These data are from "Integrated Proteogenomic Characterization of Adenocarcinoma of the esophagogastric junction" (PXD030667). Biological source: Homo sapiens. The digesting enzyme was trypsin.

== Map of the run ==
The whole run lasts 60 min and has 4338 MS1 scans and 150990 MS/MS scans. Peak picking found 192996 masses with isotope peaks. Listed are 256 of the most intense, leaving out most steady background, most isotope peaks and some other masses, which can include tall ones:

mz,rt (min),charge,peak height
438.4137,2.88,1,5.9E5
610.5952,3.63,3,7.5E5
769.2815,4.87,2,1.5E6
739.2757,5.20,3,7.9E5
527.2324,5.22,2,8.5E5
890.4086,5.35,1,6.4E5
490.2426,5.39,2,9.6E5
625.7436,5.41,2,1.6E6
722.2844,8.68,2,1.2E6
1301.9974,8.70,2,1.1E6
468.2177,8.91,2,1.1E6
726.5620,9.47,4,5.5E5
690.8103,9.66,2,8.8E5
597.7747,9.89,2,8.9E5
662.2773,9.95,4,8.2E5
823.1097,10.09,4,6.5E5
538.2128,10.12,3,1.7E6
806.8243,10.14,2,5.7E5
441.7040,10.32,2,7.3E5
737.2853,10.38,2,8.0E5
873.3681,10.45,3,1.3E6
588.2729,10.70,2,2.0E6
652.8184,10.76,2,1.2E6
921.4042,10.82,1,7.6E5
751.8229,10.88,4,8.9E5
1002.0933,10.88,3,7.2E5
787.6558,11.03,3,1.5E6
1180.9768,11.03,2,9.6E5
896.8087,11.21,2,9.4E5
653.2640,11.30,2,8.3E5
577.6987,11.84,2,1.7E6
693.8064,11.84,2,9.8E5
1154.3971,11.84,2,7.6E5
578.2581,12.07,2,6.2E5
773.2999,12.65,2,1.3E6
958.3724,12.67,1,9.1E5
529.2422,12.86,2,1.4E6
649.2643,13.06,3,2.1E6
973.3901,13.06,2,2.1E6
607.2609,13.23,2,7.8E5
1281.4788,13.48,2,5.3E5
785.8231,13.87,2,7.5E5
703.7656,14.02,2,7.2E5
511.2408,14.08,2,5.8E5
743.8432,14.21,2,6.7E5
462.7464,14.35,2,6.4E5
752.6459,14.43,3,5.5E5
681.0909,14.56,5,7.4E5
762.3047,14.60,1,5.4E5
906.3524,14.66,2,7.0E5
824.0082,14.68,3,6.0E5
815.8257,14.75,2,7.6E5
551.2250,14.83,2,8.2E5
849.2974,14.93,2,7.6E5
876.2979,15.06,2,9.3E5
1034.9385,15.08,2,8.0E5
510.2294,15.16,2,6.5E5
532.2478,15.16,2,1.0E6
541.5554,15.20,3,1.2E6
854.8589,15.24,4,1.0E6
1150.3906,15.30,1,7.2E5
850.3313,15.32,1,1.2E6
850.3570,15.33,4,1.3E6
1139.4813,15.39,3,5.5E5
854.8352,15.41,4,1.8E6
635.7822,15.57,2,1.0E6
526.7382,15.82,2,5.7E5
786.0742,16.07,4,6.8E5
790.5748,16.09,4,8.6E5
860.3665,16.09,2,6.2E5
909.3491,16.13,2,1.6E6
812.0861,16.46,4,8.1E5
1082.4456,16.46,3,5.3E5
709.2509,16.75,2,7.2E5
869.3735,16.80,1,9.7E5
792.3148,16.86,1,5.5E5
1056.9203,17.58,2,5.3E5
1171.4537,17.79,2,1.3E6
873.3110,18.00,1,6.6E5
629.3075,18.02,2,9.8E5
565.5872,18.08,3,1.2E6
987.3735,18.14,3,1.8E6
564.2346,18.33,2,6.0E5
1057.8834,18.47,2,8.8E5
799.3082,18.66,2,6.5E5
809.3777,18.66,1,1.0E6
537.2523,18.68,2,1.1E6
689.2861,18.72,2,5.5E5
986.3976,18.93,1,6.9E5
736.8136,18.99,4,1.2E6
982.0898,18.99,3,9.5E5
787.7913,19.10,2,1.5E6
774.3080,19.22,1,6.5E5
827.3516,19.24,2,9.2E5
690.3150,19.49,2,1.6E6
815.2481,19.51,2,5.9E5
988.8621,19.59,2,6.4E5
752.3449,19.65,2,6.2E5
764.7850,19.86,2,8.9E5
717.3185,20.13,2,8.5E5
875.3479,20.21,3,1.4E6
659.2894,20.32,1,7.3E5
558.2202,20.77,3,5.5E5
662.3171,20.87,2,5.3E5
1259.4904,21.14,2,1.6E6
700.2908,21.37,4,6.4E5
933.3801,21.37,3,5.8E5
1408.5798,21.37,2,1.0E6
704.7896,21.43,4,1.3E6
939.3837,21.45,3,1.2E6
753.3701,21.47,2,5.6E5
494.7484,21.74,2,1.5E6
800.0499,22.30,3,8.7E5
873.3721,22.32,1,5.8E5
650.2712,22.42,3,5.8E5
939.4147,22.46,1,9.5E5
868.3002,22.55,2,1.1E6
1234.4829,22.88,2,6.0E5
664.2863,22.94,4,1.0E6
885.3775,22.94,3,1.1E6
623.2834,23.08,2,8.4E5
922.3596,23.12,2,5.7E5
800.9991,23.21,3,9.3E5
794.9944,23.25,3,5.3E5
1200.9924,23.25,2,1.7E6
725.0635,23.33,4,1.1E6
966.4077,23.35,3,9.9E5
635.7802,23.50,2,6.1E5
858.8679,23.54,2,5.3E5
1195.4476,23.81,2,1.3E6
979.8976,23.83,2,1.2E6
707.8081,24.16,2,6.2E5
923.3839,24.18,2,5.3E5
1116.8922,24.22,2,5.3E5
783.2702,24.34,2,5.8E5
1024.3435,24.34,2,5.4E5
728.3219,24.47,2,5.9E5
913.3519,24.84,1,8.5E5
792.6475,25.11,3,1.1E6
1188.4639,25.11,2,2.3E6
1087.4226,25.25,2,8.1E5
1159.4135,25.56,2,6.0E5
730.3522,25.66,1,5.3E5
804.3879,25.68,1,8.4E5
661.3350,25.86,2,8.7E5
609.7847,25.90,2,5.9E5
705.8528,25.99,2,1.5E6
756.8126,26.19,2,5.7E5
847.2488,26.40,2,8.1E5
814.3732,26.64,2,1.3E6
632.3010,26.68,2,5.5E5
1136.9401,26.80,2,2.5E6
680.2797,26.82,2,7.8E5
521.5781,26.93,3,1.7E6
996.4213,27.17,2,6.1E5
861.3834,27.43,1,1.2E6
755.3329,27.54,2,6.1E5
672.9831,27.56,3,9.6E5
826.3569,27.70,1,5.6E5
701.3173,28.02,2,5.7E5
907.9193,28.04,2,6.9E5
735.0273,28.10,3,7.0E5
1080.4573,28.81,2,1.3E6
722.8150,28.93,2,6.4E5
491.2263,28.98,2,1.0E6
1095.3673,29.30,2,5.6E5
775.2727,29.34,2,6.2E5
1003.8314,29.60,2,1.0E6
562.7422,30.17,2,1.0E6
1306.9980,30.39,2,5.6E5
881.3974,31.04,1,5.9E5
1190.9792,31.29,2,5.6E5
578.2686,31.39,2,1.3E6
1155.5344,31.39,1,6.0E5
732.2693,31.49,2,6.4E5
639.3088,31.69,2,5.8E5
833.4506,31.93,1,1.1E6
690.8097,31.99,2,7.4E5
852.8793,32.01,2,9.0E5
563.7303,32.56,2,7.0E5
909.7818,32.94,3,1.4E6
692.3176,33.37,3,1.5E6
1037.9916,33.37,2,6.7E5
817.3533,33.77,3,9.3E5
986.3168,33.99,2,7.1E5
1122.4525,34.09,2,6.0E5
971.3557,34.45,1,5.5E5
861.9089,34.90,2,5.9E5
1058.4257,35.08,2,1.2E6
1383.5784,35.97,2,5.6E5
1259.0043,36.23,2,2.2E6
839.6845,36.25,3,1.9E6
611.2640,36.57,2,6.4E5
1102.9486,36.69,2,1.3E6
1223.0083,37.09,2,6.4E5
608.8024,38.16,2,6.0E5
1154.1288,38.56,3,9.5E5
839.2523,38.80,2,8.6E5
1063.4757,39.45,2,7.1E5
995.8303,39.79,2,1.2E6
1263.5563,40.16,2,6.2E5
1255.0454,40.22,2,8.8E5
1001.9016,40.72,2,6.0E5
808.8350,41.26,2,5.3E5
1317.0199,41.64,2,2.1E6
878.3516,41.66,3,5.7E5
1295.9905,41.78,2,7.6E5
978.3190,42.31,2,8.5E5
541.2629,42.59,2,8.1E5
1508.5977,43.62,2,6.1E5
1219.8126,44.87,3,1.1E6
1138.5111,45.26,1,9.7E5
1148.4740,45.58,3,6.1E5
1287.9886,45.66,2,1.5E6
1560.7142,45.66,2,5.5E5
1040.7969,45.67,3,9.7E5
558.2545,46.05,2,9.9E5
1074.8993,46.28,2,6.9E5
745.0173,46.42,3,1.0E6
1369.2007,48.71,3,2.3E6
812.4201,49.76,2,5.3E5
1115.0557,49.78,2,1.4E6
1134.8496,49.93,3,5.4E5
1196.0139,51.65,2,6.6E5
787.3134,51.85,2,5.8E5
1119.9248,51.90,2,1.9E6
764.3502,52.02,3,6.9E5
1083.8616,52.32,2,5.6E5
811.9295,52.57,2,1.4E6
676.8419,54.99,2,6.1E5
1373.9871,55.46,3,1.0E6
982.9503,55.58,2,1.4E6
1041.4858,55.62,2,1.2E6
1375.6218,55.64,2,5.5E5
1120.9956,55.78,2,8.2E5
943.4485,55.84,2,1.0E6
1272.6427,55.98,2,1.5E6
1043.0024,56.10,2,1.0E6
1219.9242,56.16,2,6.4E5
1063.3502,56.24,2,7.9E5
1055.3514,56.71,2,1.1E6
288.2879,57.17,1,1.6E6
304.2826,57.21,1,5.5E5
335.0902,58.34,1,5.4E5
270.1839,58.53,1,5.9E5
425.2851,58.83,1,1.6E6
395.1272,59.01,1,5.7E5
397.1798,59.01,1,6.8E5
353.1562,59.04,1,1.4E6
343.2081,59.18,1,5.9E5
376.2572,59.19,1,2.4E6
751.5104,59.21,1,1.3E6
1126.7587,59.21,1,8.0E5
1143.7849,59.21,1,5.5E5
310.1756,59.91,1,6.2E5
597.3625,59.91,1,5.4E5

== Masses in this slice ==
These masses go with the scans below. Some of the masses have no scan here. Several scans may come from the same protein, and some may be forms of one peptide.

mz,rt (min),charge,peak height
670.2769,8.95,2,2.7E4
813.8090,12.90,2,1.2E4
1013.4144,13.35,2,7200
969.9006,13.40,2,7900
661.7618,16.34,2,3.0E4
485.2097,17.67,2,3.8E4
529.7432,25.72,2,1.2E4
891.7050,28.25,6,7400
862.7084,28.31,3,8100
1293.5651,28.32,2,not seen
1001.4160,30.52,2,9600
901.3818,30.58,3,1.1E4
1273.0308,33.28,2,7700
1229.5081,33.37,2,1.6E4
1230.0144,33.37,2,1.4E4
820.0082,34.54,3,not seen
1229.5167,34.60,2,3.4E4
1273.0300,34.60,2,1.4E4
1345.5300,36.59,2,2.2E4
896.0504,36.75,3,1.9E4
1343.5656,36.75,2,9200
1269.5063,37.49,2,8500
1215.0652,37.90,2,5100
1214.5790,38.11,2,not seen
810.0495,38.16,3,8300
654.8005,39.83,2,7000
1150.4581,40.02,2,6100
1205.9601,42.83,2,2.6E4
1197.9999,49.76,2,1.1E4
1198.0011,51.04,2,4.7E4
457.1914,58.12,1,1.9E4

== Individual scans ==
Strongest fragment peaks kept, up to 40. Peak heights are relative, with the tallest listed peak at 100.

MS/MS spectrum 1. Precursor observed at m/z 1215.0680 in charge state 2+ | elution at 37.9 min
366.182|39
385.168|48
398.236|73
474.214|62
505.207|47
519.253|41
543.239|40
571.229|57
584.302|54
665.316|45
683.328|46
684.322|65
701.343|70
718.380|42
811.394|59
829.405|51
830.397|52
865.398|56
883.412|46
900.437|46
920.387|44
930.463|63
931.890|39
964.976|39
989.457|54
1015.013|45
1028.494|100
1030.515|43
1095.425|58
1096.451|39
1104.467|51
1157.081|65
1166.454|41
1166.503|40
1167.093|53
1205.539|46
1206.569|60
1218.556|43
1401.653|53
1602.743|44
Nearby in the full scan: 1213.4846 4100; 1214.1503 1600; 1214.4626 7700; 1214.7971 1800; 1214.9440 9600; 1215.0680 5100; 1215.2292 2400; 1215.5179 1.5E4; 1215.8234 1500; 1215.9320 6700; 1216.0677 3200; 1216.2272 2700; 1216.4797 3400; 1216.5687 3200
Top hit: SESVANLQAQPSLN(deam)SIHS(ph)SPGPK, probability 0.85
Peak identities: 1028.494 = b10+ | 398.236 = y4+ | 701.343 = b7+ | 684.322 = b7-NH3+ | 474.214 = b5+ | 1206.569 = parent-NH3++ | 811.394 = b8-H2O+ | 571.229 = b6-NH3+ | 989.457 = y9+ | 1401.653 = y13+ | 829.405 = b8+ | 1104.467 = y10+ | 385.168 = b4-H2O+ | 683.328 = b7-H2O+ | 883.412 = b9-NH3+ | 900.437 = b9+ | 964.976 = y19-H3PO4++

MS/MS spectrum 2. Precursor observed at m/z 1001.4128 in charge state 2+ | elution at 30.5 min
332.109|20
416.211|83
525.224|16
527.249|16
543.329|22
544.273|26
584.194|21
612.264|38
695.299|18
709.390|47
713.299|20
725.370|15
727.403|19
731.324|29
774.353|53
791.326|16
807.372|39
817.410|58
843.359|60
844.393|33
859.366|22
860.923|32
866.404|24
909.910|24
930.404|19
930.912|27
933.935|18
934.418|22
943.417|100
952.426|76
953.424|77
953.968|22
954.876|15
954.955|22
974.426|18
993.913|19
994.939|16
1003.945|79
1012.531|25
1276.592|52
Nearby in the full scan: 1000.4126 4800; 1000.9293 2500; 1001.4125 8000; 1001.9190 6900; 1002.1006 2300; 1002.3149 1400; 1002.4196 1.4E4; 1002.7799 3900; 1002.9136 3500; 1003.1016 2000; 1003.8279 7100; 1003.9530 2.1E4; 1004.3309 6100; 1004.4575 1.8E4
Top hit: IS(ph)TSN(deam)GSPGFEYHQPGDK, probability 0.35 or ISTSNGS(ph)PGFEYHQPGDK as its M+1 isotope, probability 0.10
Peak identities (top candidate): 416.211 = y4+ | 952.426 = parent-H3PO4++ | 844.393 = y7+ | 544.273 = y5+ | 584.194 = b5+ | 527.249 = y5-NH3+

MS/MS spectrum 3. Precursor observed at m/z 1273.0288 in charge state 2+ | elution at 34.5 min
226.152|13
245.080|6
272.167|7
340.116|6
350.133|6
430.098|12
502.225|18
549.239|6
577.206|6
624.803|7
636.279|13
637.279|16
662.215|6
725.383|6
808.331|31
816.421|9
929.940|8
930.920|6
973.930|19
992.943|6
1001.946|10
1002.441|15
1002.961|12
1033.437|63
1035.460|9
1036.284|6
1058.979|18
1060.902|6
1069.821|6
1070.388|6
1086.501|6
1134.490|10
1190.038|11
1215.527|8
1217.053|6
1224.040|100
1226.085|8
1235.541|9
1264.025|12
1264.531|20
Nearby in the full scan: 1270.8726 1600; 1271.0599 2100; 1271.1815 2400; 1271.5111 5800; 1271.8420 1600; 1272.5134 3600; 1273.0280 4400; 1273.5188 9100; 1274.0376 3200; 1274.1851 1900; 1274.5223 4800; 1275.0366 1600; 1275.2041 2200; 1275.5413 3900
Top hit: S(ph)FDLGSPKPGDETTPQGDSADESK, probability 0.65 or SFDLGS(ph)PKPGDETTPQGDSADESK, probability 0.20
Peak identities (top candidate): 1224.040 = parent-H3PO4++ | 1033.437 = y10+ | 808.331 = y8+ | 1264.531 = parent-NH3++ | 502.225 = b5-H3PO4+ | 1002.441 = y20++ M+1 | 636.279 = y6+ | 430.098 = b3+ | 1264.025 = parent-H2O++ | 1001.946 = y20++ | 1134.490 = y11+ | 1235.541 = y12+ | 992.943 = y20-H2O++

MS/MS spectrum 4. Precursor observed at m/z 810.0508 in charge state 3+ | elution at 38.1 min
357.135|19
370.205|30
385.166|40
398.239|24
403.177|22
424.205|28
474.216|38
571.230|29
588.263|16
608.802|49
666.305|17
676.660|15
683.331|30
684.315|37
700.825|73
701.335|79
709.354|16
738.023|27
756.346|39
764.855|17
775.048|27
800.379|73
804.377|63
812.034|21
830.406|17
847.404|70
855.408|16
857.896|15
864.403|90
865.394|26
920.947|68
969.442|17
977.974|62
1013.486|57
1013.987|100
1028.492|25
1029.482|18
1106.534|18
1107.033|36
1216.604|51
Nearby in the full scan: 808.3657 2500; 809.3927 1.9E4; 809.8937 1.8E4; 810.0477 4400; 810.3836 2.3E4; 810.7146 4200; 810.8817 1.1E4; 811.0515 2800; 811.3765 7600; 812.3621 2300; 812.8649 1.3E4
Top hit: SESVANLQAQPSLNS(ph)IHSSPGPK, probability 0.45 or SESVANLQAQPS(ph)LNSIHSSPGPK, probability 0.40 or SESVANLQAQPSLNSIHSS(ph)PGPK, probability 0.10
Peak identities (top candidate): 1013.987 = y19++ M+1 | 864.403 = y16++ | 701.335 = b7+ | 800.379 = y15++ | 700.825 = y13++ | 920.947 = y17++ | 804.377 = parent-NH3+++ | 977.974 = y18++ | 1013.486 = y19++ | 385.166 = b4-H2O+ | 756.346 = y14-NH3++ | 474.216 = b5+ | 684.315 = b7-NH3+ | 1107.033 = y21++ M+1 | 683.331 = b7-H2O+ | 571.230 = b6-NH3+ | 738.023 = y21+++ | 1028.492 = b10+ | 398.239 = y4+ | 403.177 = b4+ | 1106.534 = y21++ | 764.855 = y14++ | 969.442 = y18-NH3++ | 588.263 = b6+ | 855.408 = y16-H2O++ | 709.354 = y7+

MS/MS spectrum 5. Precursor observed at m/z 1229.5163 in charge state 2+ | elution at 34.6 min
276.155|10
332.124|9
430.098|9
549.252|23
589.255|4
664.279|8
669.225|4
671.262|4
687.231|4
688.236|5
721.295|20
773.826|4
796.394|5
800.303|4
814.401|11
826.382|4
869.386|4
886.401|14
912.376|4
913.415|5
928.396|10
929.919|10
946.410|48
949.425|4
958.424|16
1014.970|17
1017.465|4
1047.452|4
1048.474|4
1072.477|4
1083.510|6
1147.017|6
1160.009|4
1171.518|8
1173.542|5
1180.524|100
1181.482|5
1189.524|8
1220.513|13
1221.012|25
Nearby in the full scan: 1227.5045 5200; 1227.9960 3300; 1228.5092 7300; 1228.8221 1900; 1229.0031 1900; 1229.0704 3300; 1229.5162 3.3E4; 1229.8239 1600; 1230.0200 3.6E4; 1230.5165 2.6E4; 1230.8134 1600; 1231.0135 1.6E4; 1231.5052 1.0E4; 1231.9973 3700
Top hit: S(ph)FDLGSPKPGDETTPQGDSADEK, probability 0.99
Peak identities: 1180.524 = parent-H3PO4++ | 946.410 = y9+ | 1221.012 = parent-NH3++ | 549.252 = y5+ | 721.295 = y7+ | 1014.970 = y20++ | 958.424 = y19++ | 886.401 = y17++ | 1220.513 = parent-H2O++ | 814.401 = b8-H3PO4+ | 929.919 = y18++ | 928.396 = y9-H2O+ | 276.155 = y2+ | 332.124 = b3-H3PO4+ | 430.098 = b3+ | 664.279 = y6+ | 1083.510 = b11-H3PO4+ | 1181.482 = b11+ | 912.376 = b8+ | 949.425 = y19-H2O++ | 687.231 = b6+ | 773.826 = y15++ | 669.225 = b6-H2O+ | 1047.452 = y10+ | 589.255 = b6-H3PO4+ | 1072.477 = y21++

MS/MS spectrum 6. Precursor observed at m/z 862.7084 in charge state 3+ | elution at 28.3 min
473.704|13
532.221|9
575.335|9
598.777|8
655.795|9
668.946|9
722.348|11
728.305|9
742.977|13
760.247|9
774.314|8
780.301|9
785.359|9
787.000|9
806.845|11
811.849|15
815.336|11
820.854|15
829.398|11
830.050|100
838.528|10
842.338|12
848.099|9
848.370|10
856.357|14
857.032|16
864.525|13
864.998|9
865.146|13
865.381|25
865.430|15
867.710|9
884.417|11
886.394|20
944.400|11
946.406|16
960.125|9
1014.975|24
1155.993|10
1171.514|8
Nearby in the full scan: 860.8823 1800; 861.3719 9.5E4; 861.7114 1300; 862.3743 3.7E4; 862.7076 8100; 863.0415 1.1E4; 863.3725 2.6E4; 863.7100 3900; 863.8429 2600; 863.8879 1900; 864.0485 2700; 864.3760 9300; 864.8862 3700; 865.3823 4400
Against scan 5, the neutral mass is about 128.09 Da heavier. The peaks in common include scan 5's y9+, y17++ and y20++.
Top hit: KS(ph)FDLGSPKPGDETTPQGDSADEK, probability 0.80 or KSFDLGS(ph)PKPGDETTPQGDSADEK, probability 0.10
Peak identities (top candidate): 830.050 = parent-H3PO4+++ | 1014.975 = y20++ | 886.394 = y17++ | 946.406 = y9+ | 857.032 = parent-NH3+++ | 811.849 = b15-H2O++ | 820.854 = b15++ | 473.704 = y9++ | 815.336 = b7+ | 884.417 = b17-H3PO4++ | 1155.993 = b22++ | 728.305 = b6+ | 532.221 = y5-NH3+ | 1171.514 = b23-H3PO4++

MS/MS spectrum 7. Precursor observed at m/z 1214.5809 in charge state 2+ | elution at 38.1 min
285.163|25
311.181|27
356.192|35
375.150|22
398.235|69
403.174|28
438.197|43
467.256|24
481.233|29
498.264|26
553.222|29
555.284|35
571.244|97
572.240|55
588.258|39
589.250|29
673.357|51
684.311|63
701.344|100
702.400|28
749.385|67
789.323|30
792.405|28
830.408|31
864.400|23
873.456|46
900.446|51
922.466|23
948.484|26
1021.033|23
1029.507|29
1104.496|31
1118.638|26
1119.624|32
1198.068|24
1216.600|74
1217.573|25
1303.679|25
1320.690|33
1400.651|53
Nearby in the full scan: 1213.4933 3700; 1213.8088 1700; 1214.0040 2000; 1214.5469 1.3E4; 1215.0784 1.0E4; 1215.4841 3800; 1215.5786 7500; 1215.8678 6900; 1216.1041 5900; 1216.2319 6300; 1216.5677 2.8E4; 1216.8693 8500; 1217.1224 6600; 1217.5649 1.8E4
Against scan 1, the neutral mass is about 0.97 Da lighter. The peaks in common include that scan's b7+, b9+ and y4+. Moved by the same mass: scan 1's y13+ to 1400.651.
Top hit: SESVANLQAQPSLNSIHSS(ph)PGPK, probability 0.85 or SESVANLQAQPSLNSIHS(ph)SPGPK, probability 0.05
Peak identities (top candidate): 701.344 = b7+ | 571.244 = b6-NH3+ | 398.235 = y4+ | 684.311 = b7-NH3+ | 1400.651 = y13+ | 900.446 = b9+ | 588.258 = b6+ | 356.192 = internal-NLQ | 789.323 = y7+ | 403.174 = b4+ | 467.256 = y5-H3PO4+ | 864.400 = y16++

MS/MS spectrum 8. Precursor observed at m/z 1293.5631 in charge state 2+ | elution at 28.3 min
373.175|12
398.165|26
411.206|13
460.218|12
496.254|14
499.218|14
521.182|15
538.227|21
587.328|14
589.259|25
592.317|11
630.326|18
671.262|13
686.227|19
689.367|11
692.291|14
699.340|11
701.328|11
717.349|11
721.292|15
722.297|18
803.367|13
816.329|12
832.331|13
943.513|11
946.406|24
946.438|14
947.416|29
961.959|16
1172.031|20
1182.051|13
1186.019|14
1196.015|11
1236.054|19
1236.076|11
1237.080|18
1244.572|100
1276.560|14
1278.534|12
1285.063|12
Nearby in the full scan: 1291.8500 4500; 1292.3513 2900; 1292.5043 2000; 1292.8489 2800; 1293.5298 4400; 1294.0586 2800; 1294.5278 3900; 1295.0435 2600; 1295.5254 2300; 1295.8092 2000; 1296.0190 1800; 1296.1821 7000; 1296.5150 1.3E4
Top hit: KS(ph)FDLGSPKPGDETTPQGDSADEK, probability 0.35 or KSFDLGS(ph)PKPGDETTPQGDSADEK, probability 0.15 or KSFDLGSPKPGDETT(ph)PQGDSADEK, probability 0.05
Peak identities (top candidate): 1244.572 = parent-H3PO4++ | 398.165 = internal-PQGD | 946.406 = y9+ | 630.326 = b6-H3PO4+ | 721.292 = y7+ | 832.331 = y8-NH3+ | 460.218 = b4-H3PO4+ | 373.175 = y3-H2O+ | 1285.063 = parent-NH3++ | 717.349 = b7-H3PO4+

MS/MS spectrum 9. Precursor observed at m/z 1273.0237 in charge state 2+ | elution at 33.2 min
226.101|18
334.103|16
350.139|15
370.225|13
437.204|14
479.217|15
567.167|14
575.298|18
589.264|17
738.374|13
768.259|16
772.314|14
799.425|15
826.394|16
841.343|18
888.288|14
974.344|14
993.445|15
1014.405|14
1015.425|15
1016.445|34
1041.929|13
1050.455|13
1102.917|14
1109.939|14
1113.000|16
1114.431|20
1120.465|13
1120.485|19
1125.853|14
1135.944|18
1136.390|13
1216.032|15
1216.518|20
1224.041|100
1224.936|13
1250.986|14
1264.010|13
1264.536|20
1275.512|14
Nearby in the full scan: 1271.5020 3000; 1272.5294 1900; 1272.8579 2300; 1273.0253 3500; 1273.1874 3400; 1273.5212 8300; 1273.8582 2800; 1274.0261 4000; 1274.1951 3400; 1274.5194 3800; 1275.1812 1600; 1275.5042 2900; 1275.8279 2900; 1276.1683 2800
Top hit: SFDLGSPKPGDETTPQGDSADES(ph)K, probability 0.35 or SFDLGSPKPGDETTPQGDS(ph)ADESK, probability 0.20
Peak identities (top candidate): 1224.041 = parent-H3PO4++ | 1264.536 = parent-NH3++ | 589.264 = b6-H2O+ | 350.139 = b3+ | 1015.425 = y10-H3PO4+ | 888.288 = y8+ | 1264.010 = parent-H2O++ | 1041.929 = y20++

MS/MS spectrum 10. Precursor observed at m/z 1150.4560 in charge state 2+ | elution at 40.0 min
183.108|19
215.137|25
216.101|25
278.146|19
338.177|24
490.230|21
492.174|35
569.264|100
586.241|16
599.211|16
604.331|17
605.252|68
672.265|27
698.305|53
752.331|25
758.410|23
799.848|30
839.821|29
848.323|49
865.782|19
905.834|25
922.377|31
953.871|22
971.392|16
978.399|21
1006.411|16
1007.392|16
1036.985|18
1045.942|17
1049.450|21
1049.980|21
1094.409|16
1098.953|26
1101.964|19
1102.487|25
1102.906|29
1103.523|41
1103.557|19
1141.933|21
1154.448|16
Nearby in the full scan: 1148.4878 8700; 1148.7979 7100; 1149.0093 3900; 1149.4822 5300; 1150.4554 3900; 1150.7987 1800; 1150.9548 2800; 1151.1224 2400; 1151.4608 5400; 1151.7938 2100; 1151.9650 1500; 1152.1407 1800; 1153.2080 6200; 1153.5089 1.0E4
Top hit: IFDNDPTQDEM(ox)S(ph)LEGSSYR, probability 0.80 or IFDNDPT(ph)QDEM(ox)SLEGSSYR, probability 0.10
Peak identities (top candidate): 569.264 = y5+ | 605.252 = b5+ | 698.305 = y6+ | 848.323 = y14++ | 839.821 = y14-NH3++ | 905.834 = y15++ | 338.177 = y2+ | 953.871 = y16-H2O++ | 1141.933 = parent-NH3++ | 490.230 = b4+ | 978.399 = y8+ | 971.392 = y17-H3PO4++

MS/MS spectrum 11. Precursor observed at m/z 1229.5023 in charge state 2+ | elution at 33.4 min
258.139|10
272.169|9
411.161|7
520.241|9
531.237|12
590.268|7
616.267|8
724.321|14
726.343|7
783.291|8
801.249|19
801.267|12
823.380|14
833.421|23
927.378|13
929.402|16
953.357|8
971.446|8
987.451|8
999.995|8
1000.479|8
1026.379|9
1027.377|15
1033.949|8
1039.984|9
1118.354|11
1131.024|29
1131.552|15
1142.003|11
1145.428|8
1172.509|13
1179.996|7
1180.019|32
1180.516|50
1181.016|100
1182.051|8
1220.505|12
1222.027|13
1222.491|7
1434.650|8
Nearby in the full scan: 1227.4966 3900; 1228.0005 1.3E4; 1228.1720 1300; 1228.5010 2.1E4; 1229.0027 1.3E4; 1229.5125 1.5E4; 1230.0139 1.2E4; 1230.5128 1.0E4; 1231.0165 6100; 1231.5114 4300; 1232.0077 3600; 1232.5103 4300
Top hit: SFDLGSPKPGDETTPQGDS(ph)ADEK, probability 0.60
Peak identities: 1181.016 = parent-H3PO4++ M+1 | 1180.516 = parent-H3PO4++ | 801.267 = y7+ | 1220.505 = parent-H2O++ | 531.237 = y5-H3PO4+ | 520.241 = b5+ | 1026.379 = y9+

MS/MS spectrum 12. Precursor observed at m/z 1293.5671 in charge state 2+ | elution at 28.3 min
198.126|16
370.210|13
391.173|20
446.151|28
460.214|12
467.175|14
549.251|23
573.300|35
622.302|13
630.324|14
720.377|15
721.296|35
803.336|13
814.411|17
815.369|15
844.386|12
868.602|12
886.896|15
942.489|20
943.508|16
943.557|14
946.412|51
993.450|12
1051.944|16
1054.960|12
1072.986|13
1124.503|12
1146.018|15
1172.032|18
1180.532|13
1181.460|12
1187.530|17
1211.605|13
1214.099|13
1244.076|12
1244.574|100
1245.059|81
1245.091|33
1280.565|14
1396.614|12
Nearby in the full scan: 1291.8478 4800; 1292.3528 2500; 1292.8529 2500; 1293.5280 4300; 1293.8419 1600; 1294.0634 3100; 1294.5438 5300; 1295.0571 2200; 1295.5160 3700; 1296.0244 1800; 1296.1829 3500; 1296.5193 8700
Against scan 5, the neutral mass is about 128.10 Da heavier. The peaks in common include scan 5's y5+, y7+ and y9+.
Top hit: KS(ph)FDLGSPKPGDETTPQGDSADEK, probability 0.85
Peak identities: 1244.574 = parent-H3PO4++ | 946.412 = y9+ | 573.300 = b5-H3PO4+ | 721.296 = y7+ | 549.251 = y5+ | 942.489 = b9-H3PO4+ | 814.411 = b8-H3PO4+ | 198.126 = b2-H3PO4+ | 1146.018 = y22++ | 630.324 = b6-H3PO4+ | 1211.605 = b12-H3PO4+ | 370.210 = internal-GSPK | 1180.532 = y23-H3PO4++ | 460.214 = b4-H3PO4+

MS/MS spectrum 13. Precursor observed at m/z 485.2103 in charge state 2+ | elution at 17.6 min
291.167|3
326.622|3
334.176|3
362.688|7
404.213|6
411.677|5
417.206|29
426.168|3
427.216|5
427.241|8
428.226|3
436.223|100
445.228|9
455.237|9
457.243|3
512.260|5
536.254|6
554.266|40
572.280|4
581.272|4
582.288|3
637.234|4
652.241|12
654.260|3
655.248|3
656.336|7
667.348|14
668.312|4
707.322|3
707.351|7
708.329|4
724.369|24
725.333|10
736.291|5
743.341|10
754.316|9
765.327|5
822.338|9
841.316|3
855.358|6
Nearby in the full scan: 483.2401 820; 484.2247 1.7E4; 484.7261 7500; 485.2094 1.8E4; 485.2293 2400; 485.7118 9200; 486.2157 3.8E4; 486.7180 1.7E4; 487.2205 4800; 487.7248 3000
Top hit: FGLHGS(ph)SGK, probability 0.85 or FGLHGSS(ph)GK, probability 0.15
Peak identities (top candidate): 436.223 = parent-H3PO4++ | 554.266 = y6-H3PO4+ | 417.206 = y5-H3PO4+ | 724.369 = y8-H3PO4+ | 667.348 = y7-H3PO4+ | 652.241 = y6+ | 725.333 = b8-H3PO4+ | 455.237 = b4+ | 822.338 = y8+ | 427.241 = a4+ | 362.688 = y8-H3PO4++ | 411.677 = y8++ | 512.260 = b5+ | 765.327 = y7+ | 668.312 = b7-H3PO4+ | 334.176 = y7-H3PO4++ | 291.167 = y3+ | 326.622 = y6++

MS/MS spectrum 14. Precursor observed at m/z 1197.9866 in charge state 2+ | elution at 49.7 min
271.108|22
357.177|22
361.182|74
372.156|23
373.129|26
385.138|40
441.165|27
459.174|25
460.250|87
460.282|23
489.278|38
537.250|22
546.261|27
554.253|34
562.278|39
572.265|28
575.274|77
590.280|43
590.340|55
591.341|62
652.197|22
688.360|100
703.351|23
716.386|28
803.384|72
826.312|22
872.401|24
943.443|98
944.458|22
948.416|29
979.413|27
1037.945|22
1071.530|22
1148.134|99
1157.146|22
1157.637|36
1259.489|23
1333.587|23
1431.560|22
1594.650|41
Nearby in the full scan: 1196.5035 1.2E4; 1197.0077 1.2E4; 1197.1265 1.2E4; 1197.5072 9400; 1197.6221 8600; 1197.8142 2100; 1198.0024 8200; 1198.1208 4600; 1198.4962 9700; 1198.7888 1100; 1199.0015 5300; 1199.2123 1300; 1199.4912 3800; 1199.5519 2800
Top hit: SQSSSLLDM(ox)GNMSAS(ph)DLDVADR, probability 0.85
Peak identities: 688.360 = y6+ | 943.443 = y9-H3PO4+ | 460.250 = y4+ | 575.274 = y5+ | 361.182 = y3+ | 803.384 = y7+ | 590.280 = b6+ | 1594.650 = y15-H3PO4+ | 562.278 = a6+ | 572.265 = b6-H2O+ | 373.129 = b4-NH3+ | 872.401 = y8-H3PO4+ | 1259.489 = y11+ | 703.351 = b7+

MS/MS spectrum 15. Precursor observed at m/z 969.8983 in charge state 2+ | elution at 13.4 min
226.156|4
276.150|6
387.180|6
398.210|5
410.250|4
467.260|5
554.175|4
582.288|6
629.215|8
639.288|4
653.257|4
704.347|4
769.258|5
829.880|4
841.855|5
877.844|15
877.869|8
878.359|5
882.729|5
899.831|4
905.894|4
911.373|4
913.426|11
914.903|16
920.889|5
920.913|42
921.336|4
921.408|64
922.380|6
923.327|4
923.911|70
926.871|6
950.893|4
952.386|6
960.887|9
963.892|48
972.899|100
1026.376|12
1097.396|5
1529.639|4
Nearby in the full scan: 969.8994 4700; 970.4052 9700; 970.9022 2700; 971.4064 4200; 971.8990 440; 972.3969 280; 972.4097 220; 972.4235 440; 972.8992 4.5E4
Top hit: SPKPGDETTPQGDS(ph)ADEK, probability 0.60
Peak identities: 921.408 = parent-H3PO4++ M+1 | 920.913 = parent-H3PO4++ | 1026.376 = y9+ | 913.426 = b9+ | 960.887 = parent-H2O++ | 877.869 = y16++ | 629.215 = y5+ | 582.288 = b6+ | 467.260 = b5+

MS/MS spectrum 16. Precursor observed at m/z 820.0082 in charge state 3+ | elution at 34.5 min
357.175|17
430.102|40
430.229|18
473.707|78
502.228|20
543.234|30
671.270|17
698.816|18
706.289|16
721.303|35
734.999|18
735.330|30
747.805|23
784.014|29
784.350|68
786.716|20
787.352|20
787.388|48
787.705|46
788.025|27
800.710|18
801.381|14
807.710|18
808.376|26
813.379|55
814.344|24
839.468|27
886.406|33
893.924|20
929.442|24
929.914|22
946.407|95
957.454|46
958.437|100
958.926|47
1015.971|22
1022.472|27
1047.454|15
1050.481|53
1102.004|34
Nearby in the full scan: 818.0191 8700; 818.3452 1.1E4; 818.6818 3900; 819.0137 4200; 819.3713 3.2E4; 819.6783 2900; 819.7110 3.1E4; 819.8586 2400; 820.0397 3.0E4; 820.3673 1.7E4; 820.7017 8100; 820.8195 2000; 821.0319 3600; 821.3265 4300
The same neutral mass as scan 5, at another charge and at about the same time. The peaks in common include that scan's b3+, y7+, y9+, y10+, y17++ and y18++.
Top hit: S(ph)FDLGSPKPGDETTPQGDSADEK, probability 0.90
Peak identities: 946.407 = y9+ | 473.707 = y9++ | 430.102 = b3+ | 721.303 = y7+ | 886.406 = y17++ | 747.805 = b14-H2O++ | 929.914 = y18++ | 787.352 = parent-H3PO4+++ | 502.228 = b5-H3PO4+ | 706.289 = b13++ | 1047.454 = y10+

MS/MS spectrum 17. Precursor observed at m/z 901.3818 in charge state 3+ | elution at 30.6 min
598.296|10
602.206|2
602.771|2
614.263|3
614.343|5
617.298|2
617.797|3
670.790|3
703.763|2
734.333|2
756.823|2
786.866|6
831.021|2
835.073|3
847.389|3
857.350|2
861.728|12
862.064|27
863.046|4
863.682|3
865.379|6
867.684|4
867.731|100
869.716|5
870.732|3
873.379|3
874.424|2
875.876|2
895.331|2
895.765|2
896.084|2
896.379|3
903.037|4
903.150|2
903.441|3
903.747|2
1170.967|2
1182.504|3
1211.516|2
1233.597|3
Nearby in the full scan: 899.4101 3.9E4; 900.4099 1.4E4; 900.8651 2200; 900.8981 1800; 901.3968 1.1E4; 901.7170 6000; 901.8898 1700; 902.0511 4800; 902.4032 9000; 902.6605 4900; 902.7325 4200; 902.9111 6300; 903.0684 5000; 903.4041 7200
Top hit: DPAGC(cam)LNEGM(ox)APPT(ph)PPKNPEEEQK, probability 0.60
Peak identities: 598.296 = y10++ | 863.046 = y23+++ | 614.263 = b6+ | 873.379 = y7+ | 857.350 = b8+ | 874.424 = y16-H3PO4++

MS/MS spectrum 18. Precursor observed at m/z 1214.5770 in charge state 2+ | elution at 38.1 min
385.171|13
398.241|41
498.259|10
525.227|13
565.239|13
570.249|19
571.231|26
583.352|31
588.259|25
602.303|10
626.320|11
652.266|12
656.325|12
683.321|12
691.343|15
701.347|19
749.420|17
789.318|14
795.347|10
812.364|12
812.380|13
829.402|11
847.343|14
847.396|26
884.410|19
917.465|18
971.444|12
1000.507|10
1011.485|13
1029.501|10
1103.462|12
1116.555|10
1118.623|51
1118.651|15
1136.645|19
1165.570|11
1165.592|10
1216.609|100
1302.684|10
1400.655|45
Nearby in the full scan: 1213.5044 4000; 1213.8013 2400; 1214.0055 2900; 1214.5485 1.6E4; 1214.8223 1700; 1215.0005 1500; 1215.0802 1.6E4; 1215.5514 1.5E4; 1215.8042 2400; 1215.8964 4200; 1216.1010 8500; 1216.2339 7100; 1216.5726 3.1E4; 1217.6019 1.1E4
The same precursor as scan 7 and at about the same time. The peaks in common include that scan's b6+, b7+, y4+, y7+ and y13+.
Top hit: SESVANLQAQPSLNSIHSS(ph)PGPK, probability 0.85
Peak identities: 1400.655 = y13+ | 398.241 = y4+ | 571.231 = b6-NH3+ | 588.259 = b6+ | 701.347 = b7+ | 884.410 = y8-H2O+ | 570.249 = b6-H2O+ | 691.343 = y7-H3PO4+ | 789.318 = y7+ | 565.239 = y5+ | 1011.485 = b10-NH3+ | 385.171 = b4-H2O+ | 812.380 = b8-NH3+ | 652.266 = y6+ | 971.444 = y9-H2O+ | 829.402 = b8+ | 1302.684 = y13-H3PO4+ | 1165.592 = parent-H3PO4++

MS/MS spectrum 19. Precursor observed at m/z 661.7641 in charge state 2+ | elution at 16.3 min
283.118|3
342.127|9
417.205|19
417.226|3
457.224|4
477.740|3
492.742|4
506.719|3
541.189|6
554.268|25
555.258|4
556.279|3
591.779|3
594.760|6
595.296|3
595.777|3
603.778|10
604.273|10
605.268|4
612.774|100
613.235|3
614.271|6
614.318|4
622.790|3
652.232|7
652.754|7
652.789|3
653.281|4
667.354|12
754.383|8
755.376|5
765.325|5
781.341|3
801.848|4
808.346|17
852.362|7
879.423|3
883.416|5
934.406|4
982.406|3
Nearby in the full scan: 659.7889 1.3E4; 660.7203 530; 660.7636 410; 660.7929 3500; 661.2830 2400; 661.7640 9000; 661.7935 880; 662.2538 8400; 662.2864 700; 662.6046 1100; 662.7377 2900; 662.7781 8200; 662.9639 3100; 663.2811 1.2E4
Top hit: (pyro)-QETESLHGS(ph)SGK, probability 0.70 or (pyro)-QETESLHGSS(ph)GK, probability 0.30
Peak identities (top candidate): 612.774 = parent-H3PO4++ | 554.268 = y6-H3PO4+ | 417.205 = y5-H3PO4+ | 808.346 = b7+ | 667.354 = y7-H3PO4+ | 342.127 = b3+ | 754.383 = y8-H3PO4+ | 652.754 = parent-H2O++ | 852.362 = y8+ | 765.325 = y7+ | 883.416 = y9-H3PO4+ | 653.281 = b6-H2O+ | 934.406 = b9-H3PO4+ | 492.742 = y10-H3PO4++

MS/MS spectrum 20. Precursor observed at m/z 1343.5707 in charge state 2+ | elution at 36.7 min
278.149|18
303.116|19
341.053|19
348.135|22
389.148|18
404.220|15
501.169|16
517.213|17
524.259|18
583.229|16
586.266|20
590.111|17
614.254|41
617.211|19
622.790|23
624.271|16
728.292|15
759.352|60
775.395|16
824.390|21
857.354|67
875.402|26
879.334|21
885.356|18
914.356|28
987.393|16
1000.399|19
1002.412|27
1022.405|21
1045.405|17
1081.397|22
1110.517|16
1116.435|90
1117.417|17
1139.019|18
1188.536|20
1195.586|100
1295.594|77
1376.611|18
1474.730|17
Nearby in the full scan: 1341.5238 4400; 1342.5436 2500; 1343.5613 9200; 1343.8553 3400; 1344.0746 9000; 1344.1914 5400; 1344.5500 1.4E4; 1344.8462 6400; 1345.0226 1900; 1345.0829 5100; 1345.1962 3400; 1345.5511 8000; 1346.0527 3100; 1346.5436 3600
Top hit: DPAGC(cam)LNEGMAPPT(ph)PPKNPEEEQK, probability 0.99
Peak identities: 1195.586 = y10+ | 1116.435 = b11+ | 857.354 = b8+ | 759.352 = y6+ | 614.254 = b6+ | 914.356 = b9+ | 1188.536 = y22-H3PO4++ | 1376.611 = y11+ | 389.148 = internal-EGMA | 1045.405 = b10+ | 501.169 = b5+ | 404.220 = y3+ | 728.292 = b7+

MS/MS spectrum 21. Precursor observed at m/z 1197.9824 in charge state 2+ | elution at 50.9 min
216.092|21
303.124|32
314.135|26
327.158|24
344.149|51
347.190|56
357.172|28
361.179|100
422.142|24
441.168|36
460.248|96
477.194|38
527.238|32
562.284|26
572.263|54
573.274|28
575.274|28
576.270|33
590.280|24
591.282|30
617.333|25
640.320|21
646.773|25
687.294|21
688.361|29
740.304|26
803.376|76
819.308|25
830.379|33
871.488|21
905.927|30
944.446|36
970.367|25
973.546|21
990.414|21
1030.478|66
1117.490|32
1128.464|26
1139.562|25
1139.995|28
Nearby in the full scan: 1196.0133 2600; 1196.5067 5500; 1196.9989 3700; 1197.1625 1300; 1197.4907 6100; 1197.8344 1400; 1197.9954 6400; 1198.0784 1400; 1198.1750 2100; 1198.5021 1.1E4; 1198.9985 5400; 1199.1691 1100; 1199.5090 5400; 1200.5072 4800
Same precursor as scan 14. A modification may sit on another residue here, which would move the fragments between the two sites. The peaks in common include that scan's b6+, y3+, y4+, y5+, y6+ and y7+.
Top hit: SQSSSLLDM(ox)GNMS(ph)ASDLDVADR, probability 0.65 or SQSSSLLDMGNM(ox)SAS(ph)DLDVADR, probability 0.20
Peak identities (top candidate): 361.179 = y3+ | 460.248 = y4+ | 803.376 = y7+ | 1030.478 = y10-H3PO4+ | 572.263 = b6-H2O+ | 344.149 = y3-NH3+ | 477.194 = b5+ | 944.446 = y9-NH3+ | 303.124 = b3+ | 688.361 = y6+ | 575.274 = y5+ | 740.304 = y14-H3PO4++ | 1128.464 = y10+ | 590.280 = b6+ | 216.092 = b2+

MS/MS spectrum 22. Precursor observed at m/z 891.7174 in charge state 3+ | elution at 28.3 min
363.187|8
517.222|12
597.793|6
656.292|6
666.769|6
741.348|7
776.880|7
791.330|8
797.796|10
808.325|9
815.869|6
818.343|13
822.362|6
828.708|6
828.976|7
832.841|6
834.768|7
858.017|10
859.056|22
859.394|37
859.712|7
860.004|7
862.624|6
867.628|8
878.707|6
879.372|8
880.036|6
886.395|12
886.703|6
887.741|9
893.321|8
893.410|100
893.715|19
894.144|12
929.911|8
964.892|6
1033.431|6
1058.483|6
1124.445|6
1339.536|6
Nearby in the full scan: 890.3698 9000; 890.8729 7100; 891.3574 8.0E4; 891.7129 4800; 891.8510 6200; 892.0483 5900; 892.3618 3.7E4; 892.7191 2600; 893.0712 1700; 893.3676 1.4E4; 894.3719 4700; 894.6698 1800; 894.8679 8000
Top hit: KS(ph)FDLGSPKPGDETTPQGDSADESK, probability 0.55 or KSFDLGS(ph)PKPGDETTPQGDSADESK, probability 0.30
Peak identities (top candidate): 859.394 = parent-H3PO4+++ M+1 | 859.056 = parent-H3PO4+++ | 517.222 = y10++ | 808.325 = y8+ | 363.187 = y3+ | 929.911 = y18++ | 1033.431 = y10+ | 1058.483 = y21++

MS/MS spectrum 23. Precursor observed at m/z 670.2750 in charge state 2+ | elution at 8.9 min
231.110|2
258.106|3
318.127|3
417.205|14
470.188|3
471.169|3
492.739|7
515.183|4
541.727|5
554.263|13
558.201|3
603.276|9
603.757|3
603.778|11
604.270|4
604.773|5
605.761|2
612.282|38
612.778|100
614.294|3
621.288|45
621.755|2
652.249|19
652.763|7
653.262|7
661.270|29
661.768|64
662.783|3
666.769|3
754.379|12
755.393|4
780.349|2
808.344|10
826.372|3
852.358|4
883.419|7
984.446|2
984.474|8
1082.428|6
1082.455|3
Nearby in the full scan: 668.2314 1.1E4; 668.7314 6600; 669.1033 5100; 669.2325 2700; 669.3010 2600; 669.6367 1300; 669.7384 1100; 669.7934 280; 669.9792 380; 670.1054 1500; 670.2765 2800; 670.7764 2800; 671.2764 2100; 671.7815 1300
Top hit: QETESLHGSS(ph)GK, probability 0.50 or QETESLHGS(ph)SGK, probability 0.35
Peak identities (top candidate): 661.768 = parent-NH3++ | 621.288 = parent-H3PO4++ | 661.270 = parent-H2O++ | 652.249 = y6+ | 417.205 = y5-H3PO4+ | 554.263 = y6-H3PO4+ | 754.379 = y8-H3PO4+ | 808.344 = b7-NH3+ | 984.474 = y10-H3PO4+ | 883.419 = y9-H3PO4+ | 492.739 = y10-H3PO4++ | 541.727 = y10++ | 852.358 = y8+ | 515.183 = y5+ | 558.201 = b5-NH3+ | 318.127 = internal-TES | 1082.455 = y10+ | 258.106 = b2+ | 471.169 = b4-NH3+ | 470.188 = b4-H2O+

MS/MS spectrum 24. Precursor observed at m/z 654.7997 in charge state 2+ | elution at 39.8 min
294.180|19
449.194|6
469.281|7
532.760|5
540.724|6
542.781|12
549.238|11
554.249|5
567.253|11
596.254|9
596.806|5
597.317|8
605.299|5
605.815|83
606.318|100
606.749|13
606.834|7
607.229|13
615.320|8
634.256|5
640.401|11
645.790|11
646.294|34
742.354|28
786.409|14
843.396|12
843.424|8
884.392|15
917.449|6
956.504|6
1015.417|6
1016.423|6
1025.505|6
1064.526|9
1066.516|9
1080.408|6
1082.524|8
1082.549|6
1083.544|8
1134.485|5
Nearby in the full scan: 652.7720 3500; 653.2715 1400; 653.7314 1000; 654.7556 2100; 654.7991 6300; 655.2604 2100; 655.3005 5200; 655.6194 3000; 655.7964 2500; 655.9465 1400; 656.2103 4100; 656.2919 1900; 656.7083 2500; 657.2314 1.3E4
Top hit: KGS(ph)LTPGYMFK, probability 0.90 or KGSLT(ph)PGYMFK, probability 0.10
Peak identities (top candidate): 606.318 = parent-H3PO4++ M+1 | 605.815 = parent-H3PO4++ | 646.294 = parent-NH3++ | 742.354 = y6+ | 294.180 = y2+ | 884.392 = b8+ | 786.409 = b8-H3PO4+ | 843.396 = y7+ | 549.238 = b5-H2O+ | 567.253 = b5+ | 645.790 = parent-H2O++ | 596.254 = internal-PGYMF | 1064.526 = b10-H3PO4+ | 1082.524 = y10-H3PO4+ | 469.281 = b5-H3PO4+ | 1025.505 = y9-H3PO4+ | 1016.423 = b9+ M+1 | 956.504 = y8+ | 1015.417 = b9+ | 917.449 = b9-H3PO4+ | 532.760 = b10-H3PO4++

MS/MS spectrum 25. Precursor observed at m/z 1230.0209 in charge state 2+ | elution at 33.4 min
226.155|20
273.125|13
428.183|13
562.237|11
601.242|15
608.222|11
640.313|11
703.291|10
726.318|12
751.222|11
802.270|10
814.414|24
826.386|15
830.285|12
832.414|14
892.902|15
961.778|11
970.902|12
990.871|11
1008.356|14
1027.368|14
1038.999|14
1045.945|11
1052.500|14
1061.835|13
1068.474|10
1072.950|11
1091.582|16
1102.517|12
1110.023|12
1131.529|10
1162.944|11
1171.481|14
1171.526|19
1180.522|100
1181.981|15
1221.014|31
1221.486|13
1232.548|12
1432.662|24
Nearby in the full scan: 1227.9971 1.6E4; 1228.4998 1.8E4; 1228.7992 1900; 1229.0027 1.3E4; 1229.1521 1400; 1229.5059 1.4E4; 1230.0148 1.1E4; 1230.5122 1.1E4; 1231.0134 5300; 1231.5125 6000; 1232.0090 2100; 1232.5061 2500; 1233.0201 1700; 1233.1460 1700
Top hit: SFDLGSPKPGDETTPQGDS(ph)ADEK as its M+1 isotope, probability 0.45 or SFDLGSPKPGDETTPQ(deam)GDS(ph)ADEK, probability 0.05
Peak identities (top candidate): 1180.522 = parent-H3PO4++ | 1221.014 = parent-NH3++ | 1432.662 = b14+ | 814.414 = b8-H2O+ | 601.242 = internal-PGDETT | 1008.356 = y9-H2O+ | 832.414 = b8+ | 1045.945 = y20-H2O++ | 703.291 = y7-H3PO4+

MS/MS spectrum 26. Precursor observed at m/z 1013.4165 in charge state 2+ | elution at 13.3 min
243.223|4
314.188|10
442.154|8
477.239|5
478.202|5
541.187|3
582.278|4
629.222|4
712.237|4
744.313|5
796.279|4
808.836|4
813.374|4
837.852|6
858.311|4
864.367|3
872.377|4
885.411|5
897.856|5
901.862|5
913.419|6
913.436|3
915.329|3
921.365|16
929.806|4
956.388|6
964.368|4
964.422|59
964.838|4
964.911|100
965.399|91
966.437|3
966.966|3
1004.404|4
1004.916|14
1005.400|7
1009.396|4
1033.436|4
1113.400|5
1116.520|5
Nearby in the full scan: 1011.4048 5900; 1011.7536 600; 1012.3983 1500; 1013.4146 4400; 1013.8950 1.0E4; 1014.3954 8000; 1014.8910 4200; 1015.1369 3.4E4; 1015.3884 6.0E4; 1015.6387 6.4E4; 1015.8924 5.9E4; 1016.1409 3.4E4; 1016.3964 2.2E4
Top hit: SPKPGDETTPQGDSADES(ph)K, probability 0.35 or SPKPGDETTPQGDS(ph)ADESK, probability 0.10
Peak identities (top candidate): 964.422 = parent-H3PO4++ | 921.365 = y17++ | 1004.916 = parent-NH3++ | 913.419 = b9+ | 1113.400 = y10+ | 1004.404 = parent-H2O++ | 872.377 = y17-H3PO4++ | 582.278 = b6+ | 629.222 = y5+

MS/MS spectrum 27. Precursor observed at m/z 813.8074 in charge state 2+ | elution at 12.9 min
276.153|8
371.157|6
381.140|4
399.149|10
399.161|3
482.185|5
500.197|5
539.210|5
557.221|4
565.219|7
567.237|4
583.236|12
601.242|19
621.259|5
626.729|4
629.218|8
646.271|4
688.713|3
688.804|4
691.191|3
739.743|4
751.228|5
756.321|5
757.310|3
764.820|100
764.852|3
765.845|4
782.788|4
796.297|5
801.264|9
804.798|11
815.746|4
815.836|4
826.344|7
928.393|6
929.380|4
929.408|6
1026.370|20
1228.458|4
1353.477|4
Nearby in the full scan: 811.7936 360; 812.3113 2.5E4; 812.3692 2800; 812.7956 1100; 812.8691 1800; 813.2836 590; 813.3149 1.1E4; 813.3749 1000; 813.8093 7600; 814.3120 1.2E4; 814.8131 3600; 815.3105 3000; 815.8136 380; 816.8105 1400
Top hit: PGDETTPQGDS(ph)ADEK, probability 0.99
Peak identities: 764.820 = parent-H3PO4++ | 1026.370 = y9+ | 601.242 = b6+ | 583.236 = b6-H2O+ | 804.798 = parent-H2O++ | 399.149 = b4+ | 801.264 = y7+ | 276.153 = y2+ | 629.218 = y5+ | 826.344 = b8+ | 928.393 = y9-H3PO4+ | 482.185 = b5-H2O+ | 500.197 = b5+ | 1228.458 = y11+ | 646.271 = y6-H3PO4+ | 381.140 = b4-H2O+

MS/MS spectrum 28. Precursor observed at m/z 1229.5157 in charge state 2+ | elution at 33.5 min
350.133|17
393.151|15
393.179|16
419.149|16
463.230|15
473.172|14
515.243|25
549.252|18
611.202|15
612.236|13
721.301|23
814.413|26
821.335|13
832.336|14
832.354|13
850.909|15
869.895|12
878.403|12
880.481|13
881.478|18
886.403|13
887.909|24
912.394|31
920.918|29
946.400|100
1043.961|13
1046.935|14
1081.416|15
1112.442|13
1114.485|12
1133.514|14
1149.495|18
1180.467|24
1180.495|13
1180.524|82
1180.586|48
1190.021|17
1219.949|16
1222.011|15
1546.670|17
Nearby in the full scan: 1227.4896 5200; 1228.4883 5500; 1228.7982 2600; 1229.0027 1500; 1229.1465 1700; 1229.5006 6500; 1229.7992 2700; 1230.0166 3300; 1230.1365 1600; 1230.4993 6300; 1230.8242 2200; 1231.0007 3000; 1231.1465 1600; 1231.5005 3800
The same precursor as scan 5. A modification may sit on another residue here, which would move the fragments between the two sites. Recurring here: scan 5's b8+, y5+, y7+, y9+ and y17++.
Top hit: SFDLGS(ph)PKPGDETTPQGDSADEK, probability 0.85
Peak identities: 946.400 = y9+ | 1180.524 = parent-H3PO4++ | 912.394 = b8+ | 920.918 = y18-H3PO4++ | 814.413 = b8-H3PO4+ | 721.301 = y7+ | 549.252 = y5+ | 1546.670 = y15+ | 350.133 = b3+ | 393.151 = internal-S(ph)PK | 832.336 = y8-NH3+ | 886.403 = y17++

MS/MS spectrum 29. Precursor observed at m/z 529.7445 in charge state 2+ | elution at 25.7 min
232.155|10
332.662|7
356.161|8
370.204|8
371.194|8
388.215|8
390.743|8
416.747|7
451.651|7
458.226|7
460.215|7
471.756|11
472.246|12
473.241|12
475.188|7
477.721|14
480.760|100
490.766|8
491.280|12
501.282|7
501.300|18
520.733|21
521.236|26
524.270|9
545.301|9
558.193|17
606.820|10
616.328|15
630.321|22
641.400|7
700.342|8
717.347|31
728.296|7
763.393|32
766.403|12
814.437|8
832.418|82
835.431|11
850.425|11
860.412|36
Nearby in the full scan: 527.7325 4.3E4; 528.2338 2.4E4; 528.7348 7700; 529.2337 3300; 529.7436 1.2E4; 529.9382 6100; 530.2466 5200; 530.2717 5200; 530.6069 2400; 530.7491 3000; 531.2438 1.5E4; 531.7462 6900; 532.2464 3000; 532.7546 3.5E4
Top hit: KS(ph)FDLGSPK, probability 0.99
Peak identities: 480.760 = parent-H3PO4++ | 832.418 = y8-H3PO4+ | 763.393 = y7+ | 717.347 = b7-H3PO4+ | 521.236 = parent-NH3++ | 630.321 = b6-H3PO4+ | 501.300 = y5+ | 558.193 = b4+ | 616.328 = y6+ | 388.215 = y4+ | 371.194 = y4-NH3+ | 370.204 = y4-H2O+ | 460.215 = b4-H3PO4+ | 728.296 = b6+

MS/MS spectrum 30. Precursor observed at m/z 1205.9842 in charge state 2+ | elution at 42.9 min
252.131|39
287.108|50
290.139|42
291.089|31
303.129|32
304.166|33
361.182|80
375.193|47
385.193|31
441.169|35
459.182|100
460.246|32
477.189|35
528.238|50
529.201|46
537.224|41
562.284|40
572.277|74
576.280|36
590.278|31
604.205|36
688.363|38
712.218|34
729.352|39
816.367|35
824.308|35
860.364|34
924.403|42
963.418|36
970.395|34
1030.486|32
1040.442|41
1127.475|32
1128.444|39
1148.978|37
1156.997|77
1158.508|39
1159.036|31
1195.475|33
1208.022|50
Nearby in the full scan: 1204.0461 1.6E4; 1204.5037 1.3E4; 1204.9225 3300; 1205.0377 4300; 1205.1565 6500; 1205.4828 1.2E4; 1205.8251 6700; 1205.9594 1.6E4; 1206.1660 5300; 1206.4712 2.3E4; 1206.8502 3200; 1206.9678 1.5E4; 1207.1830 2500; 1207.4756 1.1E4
Compared with scan 14, this peptide measures about 16.00 Da heavier. Shared peaks include scan 14's b6+, y3+, y4+ and y6+.
Top hit: SQSSSLLDM(ox)GNM(ox)SAS(ph)DLDVADR, probability 0.85 or SQSSSLLDM(ox)GNM(ox)S(ph)ASDLDVADR, probability 0.05
Peak identities (top candidate): 459.182 = b5-H2O+ | 361.182 = y3+ | 1156.997 = parent-H3PO4++ | 572.277 = b6-H2O+ | 562.284 = a6+ | 1128.444 = y10+ | 688.363 = y6+ | 477.189 = b5+ | 970.395 = y8+ | 460.246 = y4+ | 303.129 = b3+ | 1030.486 = y10-H3PO4+ | 590.278 = b6+

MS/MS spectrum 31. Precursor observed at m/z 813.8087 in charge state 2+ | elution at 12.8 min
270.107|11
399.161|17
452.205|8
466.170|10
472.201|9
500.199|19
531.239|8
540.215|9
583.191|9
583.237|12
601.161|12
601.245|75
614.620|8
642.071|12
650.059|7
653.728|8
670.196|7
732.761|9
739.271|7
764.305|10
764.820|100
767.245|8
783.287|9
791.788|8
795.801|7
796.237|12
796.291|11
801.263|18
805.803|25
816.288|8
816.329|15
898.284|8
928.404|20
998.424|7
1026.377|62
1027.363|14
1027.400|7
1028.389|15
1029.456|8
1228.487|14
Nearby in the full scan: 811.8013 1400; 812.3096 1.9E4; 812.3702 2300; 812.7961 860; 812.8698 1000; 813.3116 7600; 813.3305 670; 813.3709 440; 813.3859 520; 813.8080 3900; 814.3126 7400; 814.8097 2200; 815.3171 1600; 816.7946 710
The same precursor as scan 27 and at about the same time. Shared peaks include scan 27's b5+, b6+, y7+ and y9+.
Top hit: PGDETTPQGDS(ph)ADEK, probability 0.90
Peak identities: 764.820 = parent-H3PO4++ | 601.245 = b6+ | 1026.377 = y9+ | 928.404 = y9-H3PO4+ | 500.199 = b5+ | 801.263 = y7+ | 1228.487 = y11+ | 583.237 = b6-H2O+ | 270.107 = b3+ | 472.201 = a5+ | 1029.456 = y10-H3PO4+ | 531.239 = y5-H3PO4+

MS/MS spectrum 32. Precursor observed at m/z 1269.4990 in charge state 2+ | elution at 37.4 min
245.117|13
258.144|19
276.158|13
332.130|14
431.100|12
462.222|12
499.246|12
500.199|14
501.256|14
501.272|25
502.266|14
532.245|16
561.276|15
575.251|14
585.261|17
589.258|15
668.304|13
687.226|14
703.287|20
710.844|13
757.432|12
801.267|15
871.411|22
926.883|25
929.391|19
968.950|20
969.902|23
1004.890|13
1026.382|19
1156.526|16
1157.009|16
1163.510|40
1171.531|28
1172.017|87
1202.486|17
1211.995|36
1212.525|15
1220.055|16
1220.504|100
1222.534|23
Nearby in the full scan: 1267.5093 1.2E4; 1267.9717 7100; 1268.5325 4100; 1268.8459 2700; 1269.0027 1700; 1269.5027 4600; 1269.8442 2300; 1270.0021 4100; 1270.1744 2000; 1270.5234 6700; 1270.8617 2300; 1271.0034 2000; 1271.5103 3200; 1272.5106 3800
Against scan 5, the neutral mass is about 79.97 Da heavier. The peaks in common include scan 5's b6+ and y2+. Moved by the same mass, divided by the ion's charge: scan 5's y7+ to 801.267, y9+ to 1026.382, y18++ to 969.902.
Top hit: S(ph)FDLGSPKPGDETTPQGDS(ph)ADEK, probability 0.80
Peak identities: 1220.504 = parent-H3PO4++ | 969.902 = y18++ | 703.287 = y7-H3PO4+ | 258.144 = y2-H2O+ | 1026.382 = y9+ | 801.267 = y7+ | 589.258 = b6-H3PO4+ | 500.199 = internal-PGDET | 687.226 = b6+ | 332.130 = b3-H3PO4+ | 276.158 = y2+ | 462.222 = y4+

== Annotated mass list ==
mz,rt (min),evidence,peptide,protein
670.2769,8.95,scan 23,QETESLHGSS(ph)GK (site uncertain),EXOC1
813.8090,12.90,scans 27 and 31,PGDETTPQGDS(ph)ADEK,KALRN
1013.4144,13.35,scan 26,SPKPGDETTPQGDSADES(ph)K (only a guess),"a variant or close relative of KALRN, if the peptide is right"
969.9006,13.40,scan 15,SPKPGDETTPQGDS(ph)ADEK (uncertain),"KALRN, if the peptide is right"
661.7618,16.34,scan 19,(pyro)-QETESLHGS(ph)SGK (site uncertain),EXOC1
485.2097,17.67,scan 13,FGLHGS(ph)SGK (site uncertain),a variant or close relative of EXOC1
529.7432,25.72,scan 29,KS(ph)FDLGSPK,KALRN
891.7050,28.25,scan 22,KS(ph)FDLGSPKPGDETTPQGDSADESK (site uncertain),a variant or close relative of KALRN
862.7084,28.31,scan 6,KS(ph)FDLGSPKPGDETTPQGDSADEK (site uncertain),KALRN
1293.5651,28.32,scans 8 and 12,KS(ph)FDLGSPKPGDETTPQGDSADEK,KALRN
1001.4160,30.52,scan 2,IS(ph)TSN(deam)GSPGFEYHQPGDK (only a guess),"KALRN, if the peptide is right"
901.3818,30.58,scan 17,DPAGC(cam)LNEGM(ox)APPT(ph)PPKNPEEEQK (uncertain),"KALRN, if the peptide is right"
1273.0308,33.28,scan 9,SFDLGSPKPGDETTPQGDSADES(ph)K (only a guess),"a variant or close relative of KALRN, if the peptide is right"
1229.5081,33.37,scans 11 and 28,SFDLGS(ph)PKPGDETTPQGDSADEK,KALRN
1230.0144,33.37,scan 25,SFDLGSPKPGDETTPQGDS(ph)ADEK as its M+1 isotope (only a guess),"KALRN, if the peptide is right"
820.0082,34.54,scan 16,S(ph)FDLGSPKPGDETTPQGDSADEK,KALRN
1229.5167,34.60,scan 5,S(ph)FDLGSPKPGDETTPQGDSADEK,KALRN
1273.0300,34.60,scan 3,S(ph)FDLGSPKPGDETTPQGDSADESK (site uncertain),a variant or close relative of KALRN
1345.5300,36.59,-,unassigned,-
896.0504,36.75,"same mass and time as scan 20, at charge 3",DPAGC(cam)LNEGMAPPT(ph)PPKNPEEEQK,KALRN
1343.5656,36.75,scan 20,DPAGC(cam)LNEGMAPPT(ph)PPKNPEEEQK,KALRN
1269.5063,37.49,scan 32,S(ph)FDLGSPKPGDETTPQGDS(ph)ADEK (uncertain),"KALRN, if the peptide is right"
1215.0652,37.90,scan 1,SESVANLQAQPSLN(deam)SIHS(ph)SPGPK,KALRN
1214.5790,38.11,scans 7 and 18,SESVANLQAQPSLNSIHSS(ph)PGPK,KALRN
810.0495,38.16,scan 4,SESVANLQAQPSLNS(ph)IHSSPGPK (site uncertain),KALRN
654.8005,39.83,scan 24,KGS(ph)LTPGYMFK (site uncertain),KALRN
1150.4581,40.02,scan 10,IFDNDPTQDEM(ox)S(ph)LEGSSYR (site uncertain),a variant or close relative of KALRN
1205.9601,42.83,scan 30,SQSSSLLDM(ox)GNM(ox)SAS(ph)DLDVADR (site uncertain),EXOC1
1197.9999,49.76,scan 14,SQSSSLLDM(ox)GNMSAS(ph)DLDVADR,EXOC1
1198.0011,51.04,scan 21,SQSSSLLDM(ox)GNMS(ph)ASDLDVADR (site uncertain),EXOC1
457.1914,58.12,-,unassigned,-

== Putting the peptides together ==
- Scans 1, 3, 4, 5, 6, 7, 10, 12, 16, 18, 20, 22, 24, 27, 28, 29 and 31: 10 peptides of Kalirin (KALRN, O60229) or of its close relatives. Scans 2, 8, 9, 11, 15, 17, 25, 26 and 32 may belong here too.
- Scans 13, 14, 19, 21, 23 and 30: 3 peptides of Exocyst complex component 1 (EXOC1, Q9NV70) or of its close relatives.